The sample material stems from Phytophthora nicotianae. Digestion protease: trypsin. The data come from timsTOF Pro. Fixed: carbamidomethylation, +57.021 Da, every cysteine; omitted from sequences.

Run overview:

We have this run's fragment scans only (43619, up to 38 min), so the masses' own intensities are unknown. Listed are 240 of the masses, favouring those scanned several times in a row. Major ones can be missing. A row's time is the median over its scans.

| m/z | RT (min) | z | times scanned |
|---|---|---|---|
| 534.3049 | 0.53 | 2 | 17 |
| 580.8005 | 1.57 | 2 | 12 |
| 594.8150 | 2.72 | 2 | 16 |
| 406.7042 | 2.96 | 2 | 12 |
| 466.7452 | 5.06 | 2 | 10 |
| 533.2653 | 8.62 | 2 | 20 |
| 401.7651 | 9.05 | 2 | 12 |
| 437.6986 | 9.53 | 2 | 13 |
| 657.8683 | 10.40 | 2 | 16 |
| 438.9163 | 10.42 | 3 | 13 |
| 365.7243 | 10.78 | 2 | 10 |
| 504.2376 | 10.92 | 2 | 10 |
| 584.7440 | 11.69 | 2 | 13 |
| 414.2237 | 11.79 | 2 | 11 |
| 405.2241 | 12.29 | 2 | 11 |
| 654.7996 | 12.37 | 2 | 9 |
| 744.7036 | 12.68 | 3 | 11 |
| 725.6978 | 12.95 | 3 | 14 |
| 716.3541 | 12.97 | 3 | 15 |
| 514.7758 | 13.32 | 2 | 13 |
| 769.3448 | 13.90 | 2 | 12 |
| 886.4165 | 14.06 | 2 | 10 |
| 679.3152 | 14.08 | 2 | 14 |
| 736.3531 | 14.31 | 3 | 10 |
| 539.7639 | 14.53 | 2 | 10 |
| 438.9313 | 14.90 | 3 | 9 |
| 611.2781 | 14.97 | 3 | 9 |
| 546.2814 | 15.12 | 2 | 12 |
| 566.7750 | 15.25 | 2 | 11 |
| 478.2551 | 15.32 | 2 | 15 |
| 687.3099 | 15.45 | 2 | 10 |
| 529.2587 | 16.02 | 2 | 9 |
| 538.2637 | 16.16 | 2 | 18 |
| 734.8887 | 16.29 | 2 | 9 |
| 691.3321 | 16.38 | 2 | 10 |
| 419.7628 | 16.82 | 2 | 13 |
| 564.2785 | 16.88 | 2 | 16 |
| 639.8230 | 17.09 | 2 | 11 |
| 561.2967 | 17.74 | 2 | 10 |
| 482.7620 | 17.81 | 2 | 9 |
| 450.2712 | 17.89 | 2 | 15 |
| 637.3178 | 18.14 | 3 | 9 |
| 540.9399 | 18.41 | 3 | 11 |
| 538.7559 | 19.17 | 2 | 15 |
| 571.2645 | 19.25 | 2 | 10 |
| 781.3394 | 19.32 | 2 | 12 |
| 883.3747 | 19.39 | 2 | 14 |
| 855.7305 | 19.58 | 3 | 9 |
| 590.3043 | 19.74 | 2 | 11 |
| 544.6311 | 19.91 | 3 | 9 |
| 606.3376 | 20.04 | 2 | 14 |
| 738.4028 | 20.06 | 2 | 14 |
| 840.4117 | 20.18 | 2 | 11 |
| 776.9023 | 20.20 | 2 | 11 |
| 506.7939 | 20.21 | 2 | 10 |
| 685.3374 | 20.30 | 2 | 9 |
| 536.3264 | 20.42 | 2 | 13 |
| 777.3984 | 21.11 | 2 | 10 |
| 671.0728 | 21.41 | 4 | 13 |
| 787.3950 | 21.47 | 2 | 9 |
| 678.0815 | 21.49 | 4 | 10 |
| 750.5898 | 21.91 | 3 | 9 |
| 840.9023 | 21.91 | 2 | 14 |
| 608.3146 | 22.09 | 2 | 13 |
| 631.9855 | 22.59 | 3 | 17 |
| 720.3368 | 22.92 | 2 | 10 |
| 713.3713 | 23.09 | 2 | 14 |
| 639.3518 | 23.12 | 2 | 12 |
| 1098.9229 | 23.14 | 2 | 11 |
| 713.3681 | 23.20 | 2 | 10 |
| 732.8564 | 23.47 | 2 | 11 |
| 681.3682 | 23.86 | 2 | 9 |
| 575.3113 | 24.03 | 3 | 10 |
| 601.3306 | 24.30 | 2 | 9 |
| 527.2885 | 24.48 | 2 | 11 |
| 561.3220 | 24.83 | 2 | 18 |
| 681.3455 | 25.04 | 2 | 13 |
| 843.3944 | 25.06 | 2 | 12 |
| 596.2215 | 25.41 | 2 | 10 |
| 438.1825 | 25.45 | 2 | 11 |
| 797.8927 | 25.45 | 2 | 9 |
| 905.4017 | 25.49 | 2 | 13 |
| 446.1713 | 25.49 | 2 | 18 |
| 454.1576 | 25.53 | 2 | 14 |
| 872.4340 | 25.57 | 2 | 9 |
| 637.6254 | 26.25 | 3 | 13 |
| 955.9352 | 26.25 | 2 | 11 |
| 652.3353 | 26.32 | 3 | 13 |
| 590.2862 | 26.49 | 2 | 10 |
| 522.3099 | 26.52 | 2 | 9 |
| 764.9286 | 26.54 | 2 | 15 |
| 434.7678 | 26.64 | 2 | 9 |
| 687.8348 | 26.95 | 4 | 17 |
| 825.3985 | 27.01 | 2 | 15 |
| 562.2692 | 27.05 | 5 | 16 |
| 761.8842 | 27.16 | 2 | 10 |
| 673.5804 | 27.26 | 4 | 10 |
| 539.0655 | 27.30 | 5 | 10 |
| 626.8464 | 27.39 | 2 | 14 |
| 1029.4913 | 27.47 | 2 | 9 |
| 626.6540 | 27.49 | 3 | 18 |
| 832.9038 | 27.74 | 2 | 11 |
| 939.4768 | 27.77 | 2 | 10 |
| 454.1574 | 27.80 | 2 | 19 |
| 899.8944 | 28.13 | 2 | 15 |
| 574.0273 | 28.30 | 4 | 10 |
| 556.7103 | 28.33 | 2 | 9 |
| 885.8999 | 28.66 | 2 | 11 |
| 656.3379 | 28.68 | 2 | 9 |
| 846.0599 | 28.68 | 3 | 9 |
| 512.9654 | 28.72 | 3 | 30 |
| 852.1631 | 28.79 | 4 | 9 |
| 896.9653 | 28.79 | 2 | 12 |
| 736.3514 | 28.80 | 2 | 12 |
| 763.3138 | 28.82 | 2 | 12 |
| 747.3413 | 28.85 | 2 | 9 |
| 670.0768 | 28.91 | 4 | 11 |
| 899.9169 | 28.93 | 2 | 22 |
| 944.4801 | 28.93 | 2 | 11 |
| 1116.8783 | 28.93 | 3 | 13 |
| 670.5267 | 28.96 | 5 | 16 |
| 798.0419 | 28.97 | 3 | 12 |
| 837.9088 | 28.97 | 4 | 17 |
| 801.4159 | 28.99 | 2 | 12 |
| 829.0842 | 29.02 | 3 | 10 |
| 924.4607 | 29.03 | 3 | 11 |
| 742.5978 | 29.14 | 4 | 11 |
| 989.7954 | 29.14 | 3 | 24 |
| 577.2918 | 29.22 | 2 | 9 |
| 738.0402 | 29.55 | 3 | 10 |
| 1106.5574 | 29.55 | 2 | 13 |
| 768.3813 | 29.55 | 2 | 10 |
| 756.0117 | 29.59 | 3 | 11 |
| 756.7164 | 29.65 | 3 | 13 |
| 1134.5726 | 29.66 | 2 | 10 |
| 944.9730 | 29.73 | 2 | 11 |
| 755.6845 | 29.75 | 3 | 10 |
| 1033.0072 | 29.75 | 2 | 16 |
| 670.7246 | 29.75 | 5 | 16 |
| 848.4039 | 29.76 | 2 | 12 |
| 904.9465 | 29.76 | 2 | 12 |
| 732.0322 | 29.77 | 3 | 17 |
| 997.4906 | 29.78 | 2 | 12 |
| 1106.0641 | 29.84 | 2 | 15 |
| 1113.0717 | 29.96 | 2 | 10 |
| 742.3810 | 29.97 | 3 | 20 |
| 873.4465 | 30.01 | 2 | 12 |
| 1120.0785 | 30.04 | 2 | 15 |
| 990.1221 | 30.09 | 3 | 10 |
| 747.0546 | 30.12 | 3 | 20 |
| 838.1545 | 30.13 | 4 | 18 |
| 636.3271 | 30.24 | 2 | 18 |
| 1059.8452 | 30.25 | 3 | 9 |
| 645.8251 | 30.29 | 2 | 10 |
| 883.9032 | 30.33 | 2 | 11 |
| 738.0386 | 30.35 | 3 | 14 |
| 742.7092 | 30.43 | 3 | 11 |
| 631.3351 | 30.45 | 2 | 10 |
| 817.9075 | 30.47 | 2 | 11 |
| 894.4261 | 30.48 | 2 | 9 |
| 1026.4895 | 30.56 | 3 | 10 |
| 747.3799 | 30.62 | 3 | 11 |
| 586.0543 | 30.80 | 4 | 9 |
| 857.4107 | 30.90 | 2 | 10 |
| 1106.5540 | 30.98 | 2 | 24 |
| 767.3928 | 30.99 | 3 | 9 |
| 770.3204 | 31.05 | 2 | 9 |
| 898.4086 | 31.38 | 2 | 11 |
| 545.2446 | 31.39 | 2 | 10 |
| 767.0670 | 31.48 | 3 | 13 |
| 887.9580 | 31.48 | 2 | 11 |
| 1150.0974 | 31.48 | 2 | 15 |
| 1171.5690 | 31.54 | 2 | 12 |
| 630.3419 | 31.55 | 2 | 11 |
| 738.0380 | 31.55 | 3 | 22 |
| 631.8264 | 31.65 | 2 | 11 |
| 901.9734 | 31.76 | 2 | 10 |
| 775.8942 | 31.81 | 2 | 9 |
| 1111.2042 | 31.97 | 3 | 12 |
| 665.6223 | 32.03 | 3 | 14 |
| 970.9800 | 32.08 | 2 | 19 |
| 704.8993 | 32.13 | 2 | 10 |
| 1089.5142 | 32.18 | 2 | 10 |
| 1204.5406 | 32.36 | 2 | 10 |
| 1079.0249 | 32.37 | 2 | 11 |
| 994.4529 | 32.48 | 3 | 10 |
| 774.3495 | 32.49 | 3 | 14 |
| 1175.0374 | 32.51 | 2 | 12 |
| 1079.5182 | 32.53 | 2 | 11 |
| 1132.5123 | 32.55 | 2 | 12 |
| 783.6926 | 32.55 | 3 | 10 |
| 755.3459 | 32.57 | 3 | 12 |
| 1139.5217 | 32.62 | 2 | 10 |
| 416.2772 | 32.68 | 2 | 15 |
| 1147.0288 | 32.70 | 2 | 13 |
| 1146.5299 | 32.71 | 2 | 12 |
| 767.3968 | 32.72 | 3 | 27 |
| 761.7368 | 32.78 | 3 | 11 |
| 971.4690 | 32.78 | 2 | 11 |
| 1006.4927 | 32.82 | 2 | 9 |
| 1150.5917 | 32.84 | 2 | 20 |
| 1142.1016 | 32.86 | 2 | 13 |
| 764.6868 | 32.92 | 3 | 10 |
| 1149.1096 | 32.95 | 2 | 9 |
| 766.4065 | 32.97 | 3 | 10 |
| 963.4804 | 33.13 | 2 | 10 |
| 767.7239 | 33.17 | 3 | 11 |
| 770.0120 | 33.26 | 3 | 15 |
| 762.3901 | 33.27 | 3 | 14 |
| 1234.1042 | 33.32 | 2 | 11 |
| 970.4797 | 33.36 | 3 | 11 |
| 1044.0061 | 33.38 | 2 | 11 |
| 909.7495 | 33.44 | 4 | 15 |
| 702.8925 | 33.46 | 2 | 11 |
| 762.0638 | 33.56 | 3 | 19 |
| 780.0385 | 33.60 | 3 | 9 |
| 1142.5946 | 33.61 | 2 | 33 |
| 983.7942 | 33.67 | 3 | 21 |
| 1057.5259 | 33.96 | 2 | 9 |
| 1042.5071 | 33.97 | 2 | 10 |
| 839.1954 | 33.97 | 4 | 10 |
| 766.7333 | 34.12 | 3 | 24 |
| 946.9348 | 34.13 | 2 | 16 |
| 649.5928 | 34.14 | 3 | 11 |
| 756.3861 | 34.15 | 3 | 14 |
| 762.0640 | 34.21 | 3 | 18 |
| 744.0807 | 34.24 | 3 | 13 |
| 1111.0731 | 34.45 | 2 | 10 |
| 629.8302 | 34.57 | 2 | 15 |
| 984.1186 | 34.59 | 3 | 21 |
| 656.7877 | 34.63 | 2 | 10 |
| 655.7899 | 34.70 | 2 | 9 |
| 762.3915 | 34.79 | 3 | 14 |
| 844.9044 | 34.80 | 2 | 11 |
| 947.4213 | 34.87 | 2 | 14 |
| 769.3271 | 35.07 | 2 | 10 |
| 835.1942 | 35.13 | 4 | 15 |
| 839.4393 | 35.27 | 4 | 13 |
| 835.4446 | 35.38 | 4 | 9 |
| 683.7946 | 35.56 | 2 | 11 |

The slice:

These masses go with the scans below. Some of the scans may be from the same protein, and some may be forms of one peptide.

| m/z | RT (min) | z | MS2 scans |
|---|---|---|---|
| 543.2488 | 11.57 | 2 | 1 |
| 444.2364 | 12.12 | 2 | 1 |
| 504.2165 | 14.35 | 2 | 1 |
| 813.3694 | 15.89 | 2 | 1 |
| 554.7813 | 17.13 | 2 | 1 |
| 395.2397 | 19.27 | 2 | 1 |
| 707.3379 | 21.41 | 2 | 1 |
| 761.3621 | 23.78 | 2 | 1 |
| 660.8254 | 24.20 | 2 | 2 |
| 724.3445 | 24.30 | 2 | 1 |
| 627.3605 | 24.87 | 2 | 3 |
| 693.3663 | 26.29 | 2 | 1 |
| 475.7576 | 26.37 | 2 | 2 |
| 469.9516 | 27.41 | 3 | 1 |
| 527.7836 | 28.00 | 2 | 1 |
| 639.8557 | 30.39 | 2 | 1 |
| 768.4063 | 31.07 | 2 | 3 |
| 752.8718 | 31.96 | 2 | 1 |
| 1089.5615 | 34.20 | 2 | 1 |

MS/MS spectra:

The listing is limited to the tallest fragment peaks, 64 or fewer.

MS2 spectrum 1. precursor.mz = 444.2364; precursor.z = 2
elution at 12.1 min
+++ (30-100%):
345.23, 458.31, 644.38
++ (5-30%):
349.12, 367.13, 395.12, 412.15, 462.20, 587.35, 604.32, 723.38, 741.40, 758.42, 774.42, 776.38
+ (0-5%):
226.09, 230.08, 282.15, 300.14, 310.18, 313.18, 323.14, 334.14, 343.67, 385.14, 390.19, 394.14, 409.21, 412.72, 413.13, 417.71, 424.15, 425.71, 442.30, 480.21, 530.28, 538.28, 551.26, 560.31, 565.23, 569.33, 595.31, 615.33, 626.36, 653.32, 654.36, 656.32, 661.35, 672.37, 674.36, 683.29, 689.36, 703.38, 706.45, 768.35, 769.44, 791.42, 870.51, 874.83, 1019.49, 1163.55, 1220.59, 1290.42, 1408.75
Call: ENGELGLR (confidence 99%)
Protein: Aldehyde dehydrogenase (AM587_10001702, A0A0W8CKN5)
Ions assigned: b2-H2O+ 226.09; y3+ 345.23; b4-H2O+ 412.15; b4-NH3+ 413.13; y4+ 458.31; y5+ 587.35; y6-H2O+ 626.36; y6+ 644.38; y7-NH3+ 741.40; y7+ 758.42

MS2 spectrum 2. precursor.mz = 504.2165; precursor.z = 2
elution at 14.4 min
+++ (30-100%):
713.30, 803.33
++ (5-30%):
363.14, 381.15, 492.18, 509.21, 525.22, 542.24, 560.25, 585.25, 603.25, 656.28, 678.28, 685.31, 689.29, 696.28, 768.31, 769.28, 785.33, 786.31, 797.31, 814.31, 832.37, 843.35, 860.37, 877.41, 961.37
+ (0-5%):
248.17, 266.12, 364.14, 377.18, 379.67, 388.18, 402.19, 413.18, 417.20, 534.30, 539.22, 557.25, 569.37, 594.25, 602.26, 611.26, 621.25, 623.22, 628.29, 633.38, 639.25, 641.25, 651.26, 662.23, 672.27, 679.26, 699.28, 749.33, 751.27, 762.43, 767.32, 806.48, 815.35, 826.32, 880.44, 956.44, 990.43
Call: GFNEHQFE (confidence 99%)
Protein: ABC transporter domain-containing protein (L917_07224, W2LDZ2)
Ions assigned: internal-HQ 266.12; internal-NEH-H2O 363.14; internal-NEH 381.15; internal-NEHQ 509.21; y4-H2O+ 542.24; a5+ 557.25; y4+ 560.25; b5+ 585.25; y5-NH3+ 672.27; a6+ 685.31; y5+ 689.29; b6-NH3+ 696.28; b6+ 713.30; y6-H2O+ 785.33; y6-NH3+ 786.31; y6+ 803.33; b7-NH3+ 843.35; b7+ 860.37

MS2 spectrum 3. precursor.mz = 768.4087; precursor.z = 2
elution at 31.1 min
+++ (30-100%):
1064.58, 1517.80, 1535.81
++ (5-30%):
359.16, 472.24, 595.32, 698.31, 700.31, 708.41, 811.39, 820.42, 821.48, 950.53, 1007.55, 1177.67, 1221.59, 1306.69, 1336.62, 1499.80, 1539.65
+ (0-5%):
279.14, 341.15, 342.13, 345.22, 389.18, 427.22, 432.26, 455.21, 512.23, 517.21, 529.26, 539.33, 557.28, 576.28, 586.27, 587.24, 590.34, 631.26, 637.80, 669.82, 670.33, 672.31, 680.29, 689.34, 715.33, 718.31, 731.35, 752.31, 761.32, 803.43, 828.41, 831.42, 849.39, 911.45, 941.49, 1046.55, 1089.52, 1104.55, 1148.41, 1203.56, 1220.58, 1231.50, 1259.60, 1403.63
Call: QTEIGGEILYSGLR (confidence 99%)
Protein: ABC transporter domain-containing protein (L917_07224, W2LDZ2)
Ions assigned: b3-H2O+ 341.15; b3-NH3+ 342.13; y3+ 345.22; b3+ 359.16; y4+ 432.26; b4-NH3+ 455.21; b4+ 472.24; b5-NH3+ 512.23; b5+ 529.26; y5+ 595.32; b7-NH3+ 698.31; y6+ 708.41; b7+ 715.33; b8-NH3+ 811.39; y7+ 821.48; b8+ 828.41; b9+ 941.49; y8+ 950.53; y9+ 1007.55; y10-H2O+ 1046.55; y10+ 1064.58; b10+ 1104.55; y11+ 1177.67; y12+ 1306.69; prec+ 1535.81

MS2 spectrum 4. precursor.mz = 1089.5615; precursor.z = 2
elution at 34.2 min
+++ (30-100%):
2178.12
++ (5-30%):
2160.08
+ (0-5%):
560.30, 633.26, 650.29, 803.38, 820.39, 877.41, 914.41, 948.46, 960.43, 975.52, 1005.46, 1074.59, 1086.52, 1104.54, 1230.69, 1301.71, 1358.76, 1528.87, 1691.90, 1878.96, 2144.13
Call: ANDSVYGLGAGVVTSNLDNAIK (confidence 45%) or ANDSVYGLGAGVVTSNIDNAIK (confidence 45%)
Leucine and isoleucine cannot be told apart here.
Protein: Aldehyde dehydrogenase (AM587_10001702, A0A0W8CKN5)
Ions assigned, assuming the first: y5+ 560.30; b6-NH3+ 633.26; b6+ 650.29; b8+ 820.39; b9+ 877.41; b10+ 948.46; y9+ 975.52; b11+ 1005.46; y10+ 1074.59; b12-H2O+ 1086.52; b12+ 1104.54; y12+ 1230.69; y13+ 1301.71; y14+ 1358.76; y16+ 1528.87; y17+ 1691.90; prec+ 2178.12

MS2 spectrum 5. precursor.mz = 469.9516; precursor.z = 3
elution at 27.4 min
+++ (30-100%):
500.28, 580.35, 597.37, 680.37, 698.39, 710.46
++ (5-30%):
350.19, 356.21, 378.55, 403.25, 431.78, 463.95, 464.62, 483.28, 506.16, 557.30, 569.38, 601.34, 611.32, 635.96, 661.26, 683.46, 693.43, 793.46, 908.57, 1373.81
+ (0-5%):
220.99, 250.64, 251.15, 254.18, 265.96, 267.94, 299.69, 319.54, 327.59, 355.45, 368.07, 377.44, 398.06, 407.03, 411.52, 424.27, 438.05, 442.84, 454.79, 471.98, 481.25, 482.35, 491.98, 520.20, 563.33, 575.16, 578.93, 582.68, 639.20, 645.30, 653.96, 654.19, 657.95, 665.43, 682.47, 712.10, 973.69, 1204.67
Call: KINLQLPTPEVR (confidence 90%)
Protein: ABC transporter domain-containing protein (L917_07224, W2LDZ2)
Ions assigned: y4++ 250.64; b8++ 454.79; prec-H2O+++ 463.95; y4+ 500.28; b5-NH3+ 580.35; b5+ 597.37; y5+ 601.34; y6-H2O+ 680.37; b6-NH3+ 693.43; y6+ 698.39; b6+ 710.46; y7-H2O+ 793.46; b8+ 908.57

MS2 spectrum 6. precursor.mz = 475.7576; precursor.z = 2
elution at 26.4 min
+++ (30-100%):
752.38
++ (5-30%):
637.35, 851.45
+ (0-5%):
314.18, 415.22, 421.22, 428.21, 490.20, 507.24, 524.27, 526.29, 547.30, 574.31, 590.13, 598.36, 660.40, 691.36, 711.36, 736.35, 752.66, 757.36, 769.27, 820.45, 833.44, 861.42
Call: VVDIWYR (confidence 99%)
Protein: Mitogen-activated protein kinase 3 (AM588_10007388, A0A0W8DP73)
Ions assigned: y3-NH3+ 507.24; y3+ 524.27; y4+ 637.35; y5+ 752.38; y6-H2O+ 833.44; y6+ 851.45

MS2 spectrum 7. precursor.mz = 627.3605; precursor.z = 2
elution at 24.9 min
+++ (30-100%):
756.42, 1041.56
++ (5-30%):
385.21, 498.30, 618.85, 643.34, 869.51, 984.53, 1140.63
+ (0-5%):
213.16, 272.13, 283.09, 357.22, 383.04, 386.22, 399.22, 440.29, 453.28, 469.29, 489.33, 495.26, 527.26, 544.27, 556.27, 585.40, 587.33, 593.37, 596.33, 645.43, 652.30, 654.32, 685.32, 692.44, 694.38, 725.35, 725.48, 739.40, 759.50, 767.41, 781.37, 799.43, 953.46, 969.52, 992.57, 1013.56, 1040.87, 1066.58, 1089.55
Call: IVGDIIVNGEPK (confidence 99%)
Protein: ABC transporter domain-containing protein (L917_07224, W2LDZ2)
Ions assigned: b2+ 213.16; b4+ 385.21; internal-IIVN 440.29; b5+ 498.30; y5+ 544.27; b6-H2O+ 593.37; prec-NH3++ 618.85; y6+ 643.34; b7-H2O+ 692.44; y7-NH3+ 739.40; y7+ 756.42; y8+ 869.51; y9+ 984.53; y10+ 1041.56; y11+ 1140.63

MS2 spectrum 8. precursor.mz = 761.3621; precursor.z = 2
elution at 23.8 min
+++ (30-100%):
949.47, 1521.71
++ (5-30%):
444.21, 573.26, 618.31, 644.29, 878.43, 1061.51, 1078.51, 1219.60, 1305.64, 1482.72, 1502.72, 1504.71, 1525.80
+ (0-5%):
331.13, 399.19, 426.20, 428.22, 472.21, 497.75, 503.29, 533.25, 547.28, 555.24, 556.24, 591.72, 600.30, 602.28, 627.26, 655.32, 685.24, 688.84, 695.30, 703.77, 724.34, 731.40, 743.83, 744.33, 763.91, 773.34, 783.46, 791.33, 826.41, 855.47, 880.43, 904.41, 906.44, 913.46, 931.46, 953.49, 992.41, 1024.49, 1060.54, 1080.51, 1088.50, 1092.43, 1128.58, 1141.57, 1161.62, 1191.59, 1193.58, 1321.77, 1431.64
Call: TDNLEAM(+15.99)LN(+0.98)GGLEK (confidence 98%)
Protein: ABC transporter domain-containing protein (L917_07224, W2LDZ2)
Ions assigned: b3+ 331.13; b4-H2O+ 426.20; internal-NLEA 428.22; b4+ 444.21; internal-DNLE 472.21; y5+ 503.29; b5-H2O+ 555.24; b5+ 573.26; y6-H2O+ 600.30; y6+ 618.31; b6-NH3+ 627.26; b6+ 644.29; y7+ 731.40; b7+ 791.33; y8+ 878.43; b8+ 904.41; y9-H2O+ 931.46; y9+ 949.47; y10+ 1078.51; y11+ 1191.59; y12+ 1305.64; prec+ 1521.71

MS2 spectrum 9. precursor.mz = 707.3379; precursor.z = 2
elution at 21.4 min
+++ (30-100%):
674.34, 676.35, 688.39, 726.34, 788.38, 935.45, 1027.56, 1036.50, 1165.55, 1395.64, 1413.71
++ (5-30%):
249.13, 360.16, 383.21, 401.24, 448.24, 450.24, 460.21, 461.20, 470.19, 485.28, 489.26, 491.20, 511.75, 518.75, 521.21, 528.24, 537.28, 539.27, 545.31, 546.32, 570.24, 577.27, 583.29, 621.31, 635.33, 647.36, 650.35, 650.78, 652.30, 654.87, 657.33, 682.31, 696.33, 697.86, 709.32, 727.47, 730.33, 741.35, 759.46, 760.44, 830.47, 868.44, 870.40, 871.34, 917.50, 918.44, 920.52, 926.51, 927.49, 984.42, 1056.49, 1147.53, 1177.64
Call: TFETFNPATEEK (confidence 90%)
Protein: Aldehyde dehydrogenase (AM587_10001702, A0A0W8CKN5)
Ions assigned: b2+ 249.13; b3-H2O+ 360.16; b4-H2O+ 461.20; y9++ 518.75; y6+ 674.34; y7+ 788.38; y8+ 935.45; y9+ 1036.50; y10-H2O+ 1147.53; y10+ 1165.55

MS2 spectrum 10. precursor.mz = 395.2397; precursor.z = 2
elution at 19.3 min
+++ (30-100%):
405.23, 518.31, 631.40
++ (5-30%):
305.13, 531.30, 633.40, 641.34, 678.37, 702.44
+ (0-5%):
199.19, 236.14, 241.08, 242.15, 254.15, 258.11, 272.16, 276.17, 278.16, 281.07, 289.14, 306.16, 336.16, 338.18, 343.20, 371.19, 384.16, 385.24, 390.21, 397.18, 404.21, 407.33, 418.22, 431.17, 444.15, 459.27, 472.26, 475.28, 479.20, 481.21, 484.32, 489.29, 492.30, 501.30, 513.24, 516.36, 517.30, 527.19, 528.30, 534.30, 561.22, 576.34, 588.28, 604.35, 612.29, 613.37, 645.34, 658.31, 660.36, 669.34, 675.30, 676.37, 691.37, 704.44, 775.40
Call: SALIVMR (confidence 98%)
Protein: ABC transporter domain-containing protein (L917_07224, W2LDZ2)
Ions assigned: b3-H2O+ 254.15; b3+ 272.16; y2+ 306.16; b4+ 385.24; y3+ 405.23; b5+ 484.32; y4+ 518.31; y5+ 631.40; y6+ 702.44

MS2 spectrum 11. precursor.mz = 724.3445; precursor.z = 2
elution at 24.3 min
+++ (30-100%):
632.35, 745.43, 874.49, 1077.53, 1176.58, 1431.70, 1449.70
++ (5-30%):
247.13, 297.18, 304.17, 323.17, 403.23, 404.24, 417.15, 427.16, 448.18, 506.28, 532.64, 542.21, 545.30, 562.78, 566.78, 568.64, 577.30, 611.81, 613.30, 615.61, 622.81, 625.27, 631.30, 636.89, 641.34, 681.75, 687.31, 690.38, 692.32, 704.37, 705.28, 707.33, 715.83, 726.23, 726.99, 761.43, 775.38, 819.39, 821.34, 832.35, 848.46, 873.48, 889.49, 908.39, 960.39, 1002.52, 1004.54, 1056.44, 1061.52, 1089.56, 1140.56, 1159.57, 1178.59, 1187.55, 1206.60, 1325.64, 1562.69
Call: NQQNDSALAMLDK (confidence 80%)
Protein: Mitogen-activated protein kinase 3 (AM588_10007388, A0A0W8DP73), if the peptide is right
Ions assigned: y5+ 577.30; y6+ 690.38; prec-NH3++ 715.83; y7+ 761.43; y8+ 848.46; b10-NH3+ 1056.44; y10+ 1077.53

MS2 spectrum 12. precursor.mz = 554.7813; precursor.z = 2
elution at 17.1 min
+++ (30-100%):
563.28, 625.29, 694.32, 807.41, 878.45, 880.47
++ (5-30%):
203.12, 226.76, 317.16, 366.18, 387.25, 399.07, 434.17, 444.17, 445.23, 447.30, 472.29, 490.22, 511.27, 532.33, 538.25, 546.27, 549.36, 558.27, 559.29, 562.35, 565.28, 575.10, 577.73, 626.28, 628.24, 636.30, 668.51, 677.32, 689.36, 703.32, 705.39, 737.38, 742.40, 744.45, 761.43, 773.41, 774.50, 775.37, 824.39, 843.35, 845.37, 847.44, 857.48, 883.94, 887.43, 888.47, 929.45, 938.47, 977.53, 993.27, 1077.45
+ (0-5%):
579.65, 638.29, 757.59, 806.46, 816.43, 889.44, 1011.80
Call: MVALMGSSGAGK (confidence 90%)
Protein: a variant or close relative of ABC transporter domain-containing protein (L917_07224, W2LDZ2)
Ions assigned: a2+ 203.12; b5+ 546.27; y7+ 563.28; y8+ 694.32; y9+ 807.41; y10+ 878.45; y11+ 977.53

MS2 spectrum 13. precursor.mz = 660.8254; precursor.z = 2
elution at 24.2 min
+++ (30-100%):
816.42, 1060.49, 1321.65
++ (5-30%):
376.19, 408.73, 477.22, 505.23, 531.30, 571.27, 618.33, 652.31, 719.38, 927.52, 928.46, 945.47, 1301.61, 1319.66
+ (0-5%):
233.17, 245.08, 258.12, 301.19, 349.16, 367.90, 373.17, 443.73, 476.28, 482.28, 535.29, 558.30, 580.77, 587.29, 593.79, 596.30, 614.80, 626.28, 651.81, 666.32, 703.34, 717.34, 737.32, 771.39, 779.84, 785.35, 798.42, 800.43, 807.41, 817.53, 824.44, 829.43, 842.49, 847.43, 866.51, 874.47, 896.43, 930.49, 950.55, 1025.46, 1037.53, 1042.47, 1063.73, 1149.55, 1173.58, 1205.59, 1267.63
Call: FLDEPTSGLDAR (confidence 99%)
Protein: ABC transporter domain-containing protein (L917_07224, W2LDZ2)
Ions assigned: a2+ 233.17; internal-DE 245.08; internal-SGLD 373.17; b3+ 376.19; b4+ 505.23; y5+ 531.30; internal-PTSGLD 571.27; y11++ 587.29; y6+ 618.33; prec-H2O++ 651.81; prec-NH3++ 652.31; b6+ 703.34; y7+ 719.38; y8-H2O+ 798.42; y8+ 816.42; y9+ 945.47; y10-H2O+ 1042.47; y10+ 1060.49; y11+ 1173.58

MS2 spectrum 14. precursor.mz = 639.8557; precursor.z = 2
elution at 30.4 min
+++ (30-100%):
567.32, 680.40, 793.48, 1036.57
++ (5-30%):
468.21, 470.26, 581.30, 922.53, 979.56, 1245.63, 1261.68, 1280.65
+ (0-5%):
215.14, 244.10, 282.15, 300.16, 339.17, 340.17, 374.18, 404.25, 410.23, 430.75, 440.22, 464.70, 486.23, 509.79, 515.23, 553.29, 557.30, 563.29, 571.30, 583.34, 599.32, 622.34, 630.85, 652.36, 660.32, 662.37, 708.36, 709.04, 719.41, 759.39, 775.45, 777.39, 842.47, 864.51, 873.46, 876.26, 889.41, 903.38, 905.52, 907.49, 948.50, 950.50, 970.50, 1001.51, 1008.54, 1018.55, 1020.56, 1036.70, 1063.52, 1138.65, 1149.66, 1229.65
Call: EIGGEILYSGLK (confidence 99%)
Protein: a variant or close relative of ABC transporter domain-containing protein (L917_07224, W2LDZ2)
Ions assigned: a2+ 215.14; b4-H2O+ 339.17; y4+ 404.25; b5-H2O+ 468.21; y10-H2O++ 509.79; y5+ 567.32; b6-H2O+ 581.30; prec-H2O++ 630.85; y6+ 680.40; y7+ 793.48; y8+ 922.53; y9+ 979.56; y10+ 1036.57; y11+ 1149.66

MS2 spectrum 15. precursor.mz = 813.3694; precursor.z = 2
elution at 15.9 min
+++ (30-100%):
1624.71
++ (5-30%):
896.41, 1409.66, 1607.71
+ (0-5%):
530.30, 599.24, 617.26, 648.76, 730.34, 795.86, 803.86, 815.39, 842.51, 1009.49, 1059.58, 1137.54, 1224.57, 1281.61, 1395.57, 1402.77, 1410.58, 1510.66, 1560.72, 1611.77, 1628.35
Call: TDQGSQIDETQFEK (confidence 90%)
Protein: Aldehyde dehydrogenase (AM587_10001702, A0A0W8CKN5)
Ions assigned: b6-H2O+ 599.24; b6+ 617.26; b7+ 730.34; y7+ 896.41; y8+ 1009.49; y9+ 1137.54; y11+ 1281.61; y12+ 1409.66

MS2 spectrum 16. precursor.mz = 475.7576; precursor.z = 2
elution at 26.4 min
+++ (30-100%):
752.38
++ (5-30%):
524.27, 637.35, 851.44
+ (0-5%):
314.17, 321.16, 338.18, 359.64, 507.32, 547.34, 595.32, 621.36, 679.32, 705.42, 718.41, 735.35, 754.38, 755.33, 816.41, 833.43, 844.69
Same precursor as scan 6 and at about the same time. Recurring here: that scan's y3+, y4+, y5+ and y6+.
Call: VVDIWYR (confidence 99%)
Protein: Mitogen-activated protein kinase 3 (AM588_10007388, A0A0W8DP73)
Ions assigned: b3+ 314.17; y2-NH3+ 321.16; y2+ 338.18; y3+ 524.27; b5-H2O+ 595.32; y4+ 637.35; y5-NH3+ 735.35; y5+ 752.38; y6-H2O+ 833.43; y6+ 851.44

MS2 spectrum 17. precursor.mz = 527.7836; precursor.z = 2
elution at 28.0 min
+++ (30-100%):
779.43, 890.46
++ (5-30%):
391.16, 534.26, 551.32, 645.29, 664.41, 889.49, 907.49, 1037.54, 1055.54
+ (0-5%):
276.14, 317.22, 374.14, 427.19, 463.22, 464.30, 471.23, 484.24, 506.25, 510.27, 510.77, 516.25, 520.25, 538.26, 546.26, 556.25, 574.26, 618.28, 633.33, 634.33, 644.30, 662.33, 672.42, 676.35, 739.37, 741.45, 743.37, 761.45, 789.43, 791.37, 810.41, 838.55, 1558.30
Call: FQDLSFAVK (confidence 99%)
Protein: a variant or close relative of ABC transporter domain-containing protein (L917_07224, W2LDZ2)
Ions assigned: b2+ 276.14; y3+ 317.22; b3-NH3+ 374.14; b3+ 391.16; internal-DLSF 463.22; y5+ 551.32; y6+ 664.41; y7+ 779.43; y8-H2O+ 889.49; y8-NH3+ 890.46; y8+ 907.49

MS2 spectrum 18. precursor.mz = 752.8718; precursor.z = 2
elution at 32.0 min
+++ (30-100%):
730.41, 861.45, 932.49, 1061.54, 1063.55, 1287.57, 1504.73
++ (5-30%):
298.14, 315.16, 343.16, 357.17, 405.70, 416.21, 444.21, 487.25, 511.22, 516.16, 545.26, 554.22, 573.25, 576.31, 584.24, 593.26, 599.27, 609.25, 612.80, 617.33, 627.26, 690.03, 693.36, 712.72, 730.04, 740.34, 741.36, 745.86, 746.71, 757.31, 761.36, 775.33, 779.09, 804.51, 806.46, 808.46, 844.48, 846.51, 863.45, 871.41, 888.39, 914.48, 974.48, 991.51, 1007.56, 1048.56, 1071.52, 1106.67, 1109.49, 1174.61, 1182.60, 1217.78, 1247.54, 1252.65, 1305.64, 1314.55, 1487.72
Against scan 8, this peptide measures about 16.98 Da lighter. Shared peaks include scan 8's b4+ and b5+. Shifted by that mass: that scan's y8+ to 861.45, y9+ to 932.49, y10+ to 1061.54, y11+ to 1174.61.
Call: TDNLEAMLNGGLEK (confidence 90%)
Protein: ABC transporter domain-containing protein (L917_07224, W2LDZ2)
Ions assigned: internal-DNL 343.16; b4+ 444.21; a5+ 545.26; b5+ 573.25; y6+ 617.33; b6-NH3+ 627.26; y7+ 730.41; b7-H2O+ 757.31; b7+ 775.33; y8+ 861.45; y9-H2O+ 914.48; y9+ 932.49; y10+ 1061.54; y11+ 1174.61; prec+ 1504.73

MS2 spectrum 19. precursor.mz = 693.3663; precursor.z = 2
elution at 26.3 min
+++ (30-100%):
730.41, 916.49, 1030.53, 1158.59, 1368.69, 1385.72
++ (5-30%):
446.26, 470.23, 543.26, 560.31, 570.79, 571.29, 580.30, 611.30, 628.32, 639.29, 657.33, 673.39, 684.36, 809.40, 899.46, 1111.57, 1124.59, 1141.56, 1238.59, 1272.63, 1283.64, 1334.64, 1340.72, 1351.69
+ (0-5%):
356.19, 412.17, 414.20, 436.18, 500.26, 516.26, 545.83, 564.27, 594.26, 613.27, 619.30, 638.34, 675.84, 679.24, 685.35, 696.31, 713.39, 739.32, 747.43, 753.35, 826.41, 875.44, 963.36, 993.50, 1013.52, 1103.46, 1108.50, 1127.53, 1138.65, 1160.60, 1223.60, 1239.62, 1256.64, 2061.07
Call: no reliable match

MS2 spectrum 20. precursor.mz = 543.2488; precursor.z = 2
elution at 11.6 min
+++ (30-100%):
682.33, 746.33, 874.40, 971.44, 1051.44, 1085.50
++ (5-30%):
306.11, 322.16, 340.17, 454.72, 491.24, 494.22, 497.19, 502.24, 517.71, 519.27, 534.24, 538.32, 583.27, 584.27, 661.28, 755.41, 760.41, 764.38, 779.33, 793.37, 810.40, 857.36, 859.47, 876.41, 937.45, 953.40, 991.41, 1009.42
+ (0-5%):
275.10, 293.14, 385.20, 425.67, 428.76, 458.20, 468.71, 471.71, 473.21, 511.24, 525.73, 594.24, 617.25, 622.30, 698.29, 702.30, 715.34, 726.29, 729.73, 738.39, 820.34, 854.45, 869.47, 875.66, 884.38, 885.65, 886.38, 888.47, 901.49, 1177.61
Call: NPQYNFM(+15.99)R (confidence 99%)
Protein: ABC transporter domain-containing protein (L917_07224, W2LDZ2)
Ions assigned: y2+ 322.16; b3+ 340.17; y4-CH4SO+ 519.27; prec-H2O++ 534.24; y4+ 583.27; y5-CH4SO+ 682.33; y5+ 746.33; y6-CH4SO+ 810.40; y6-NH3+ 857.36; y6+ 874.40; y7+ 971.44

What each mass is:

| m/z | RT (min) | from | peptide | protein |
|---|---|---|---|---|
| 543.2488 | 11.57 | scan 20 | NPQYNFM(+15.99)R | ABC transporter domain-containing protein (W2LDZ2) |
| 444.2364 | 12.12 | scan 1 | ENGELGLR | Aldehyde dehydrogenase (A0A0W8CKN5) |
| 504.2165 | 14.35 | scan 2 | GFNEHQFE | ABC transporter domain-containing protein (W2LDZ2) |
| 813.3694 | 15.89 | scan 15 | TDQGSQIDETQFEK | Aldehyde dehydrogenase (A0A0W8CKN5) |
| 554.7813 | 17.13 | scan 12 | MVALMGSSGAGK | a variant or close relative of ABC transporter domain-containing protein (W2LDZ2) |
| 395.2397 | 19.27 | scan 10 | SALIVMR | ABC transporter domain-containing protein (W2LDZ2) |
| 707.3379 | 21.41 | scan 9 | TFETFNPATEEK | Aldehyde dehydrogenase (A0A0W8CKN5) |
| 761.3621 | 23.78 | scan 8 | TDNLEAM(+15.99)LN(+0.98)GGLEK | ABC transporter domain-containing protein (W2LDZ2) |
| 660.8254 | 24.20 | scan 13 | FLDEPTSGLDAR | ABC transporter domain-containing protein (W2LDZ2) |
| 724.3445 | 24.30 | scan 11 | NQQNDSALAMLDK (uncertain) | Mitogen-activated protein kinase 3 (A0A0W8DP73), if the peptide is right |
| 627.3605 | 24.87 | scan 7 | IVGDIIVNGEPK | ABC transporter domain-containing protein (W2LDZ2) |
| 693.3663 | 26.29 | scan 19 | not assigned | - |
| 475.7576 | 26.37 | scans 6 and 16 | VVDIWYR | Mitogen-activated protein kinase 3 (A0A0W8DP73) |
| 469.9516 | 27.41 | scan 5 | KINLQLPTPEVR | ABC transporter domain-containing protein (W2LDZ2) |
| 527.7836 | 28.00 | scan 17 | FQDLSFAVK | a variant or close relative of ABC transporter domain-containing protein (W2LDZ2) |
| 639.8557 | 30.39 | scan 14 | EIGGEILYSGLK | a variant or close relative of ABC transporter domain-containing protein (W2LDZ2) |
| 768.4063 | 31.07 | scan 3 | QTEIGGEILYSGLR | ABC transporter domain-containing protein (W2LDZ2) |
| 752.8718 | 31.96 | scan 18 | TDNLEAMLNGGLEK | ABC transporter domain-containing protein (W2LDZ2) |
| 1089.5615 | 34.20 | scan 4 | ANDSVYGLGAGVVTSNLDNAIK (I or L uncertain) | Aldehyde dehydrogenase (A0A0W8CKN5) |

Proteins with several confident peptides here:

- Scans 1, 4, 9 and 15: 4 peptides of Aldehyde dehydrogenase (AM587_10001702, A0A0W8CKN5). These scans cover residues 62-73, 363-376, 444-465 and 500-507 of its 525 residues.
- Scans 2, 3, 5, 7, 8, 10, 12, 13, 14, 17, 18 and 20: 11 peptides of ABC transporter domain-containing protein (L917_07224, W2LDZ2) or of its close relatives.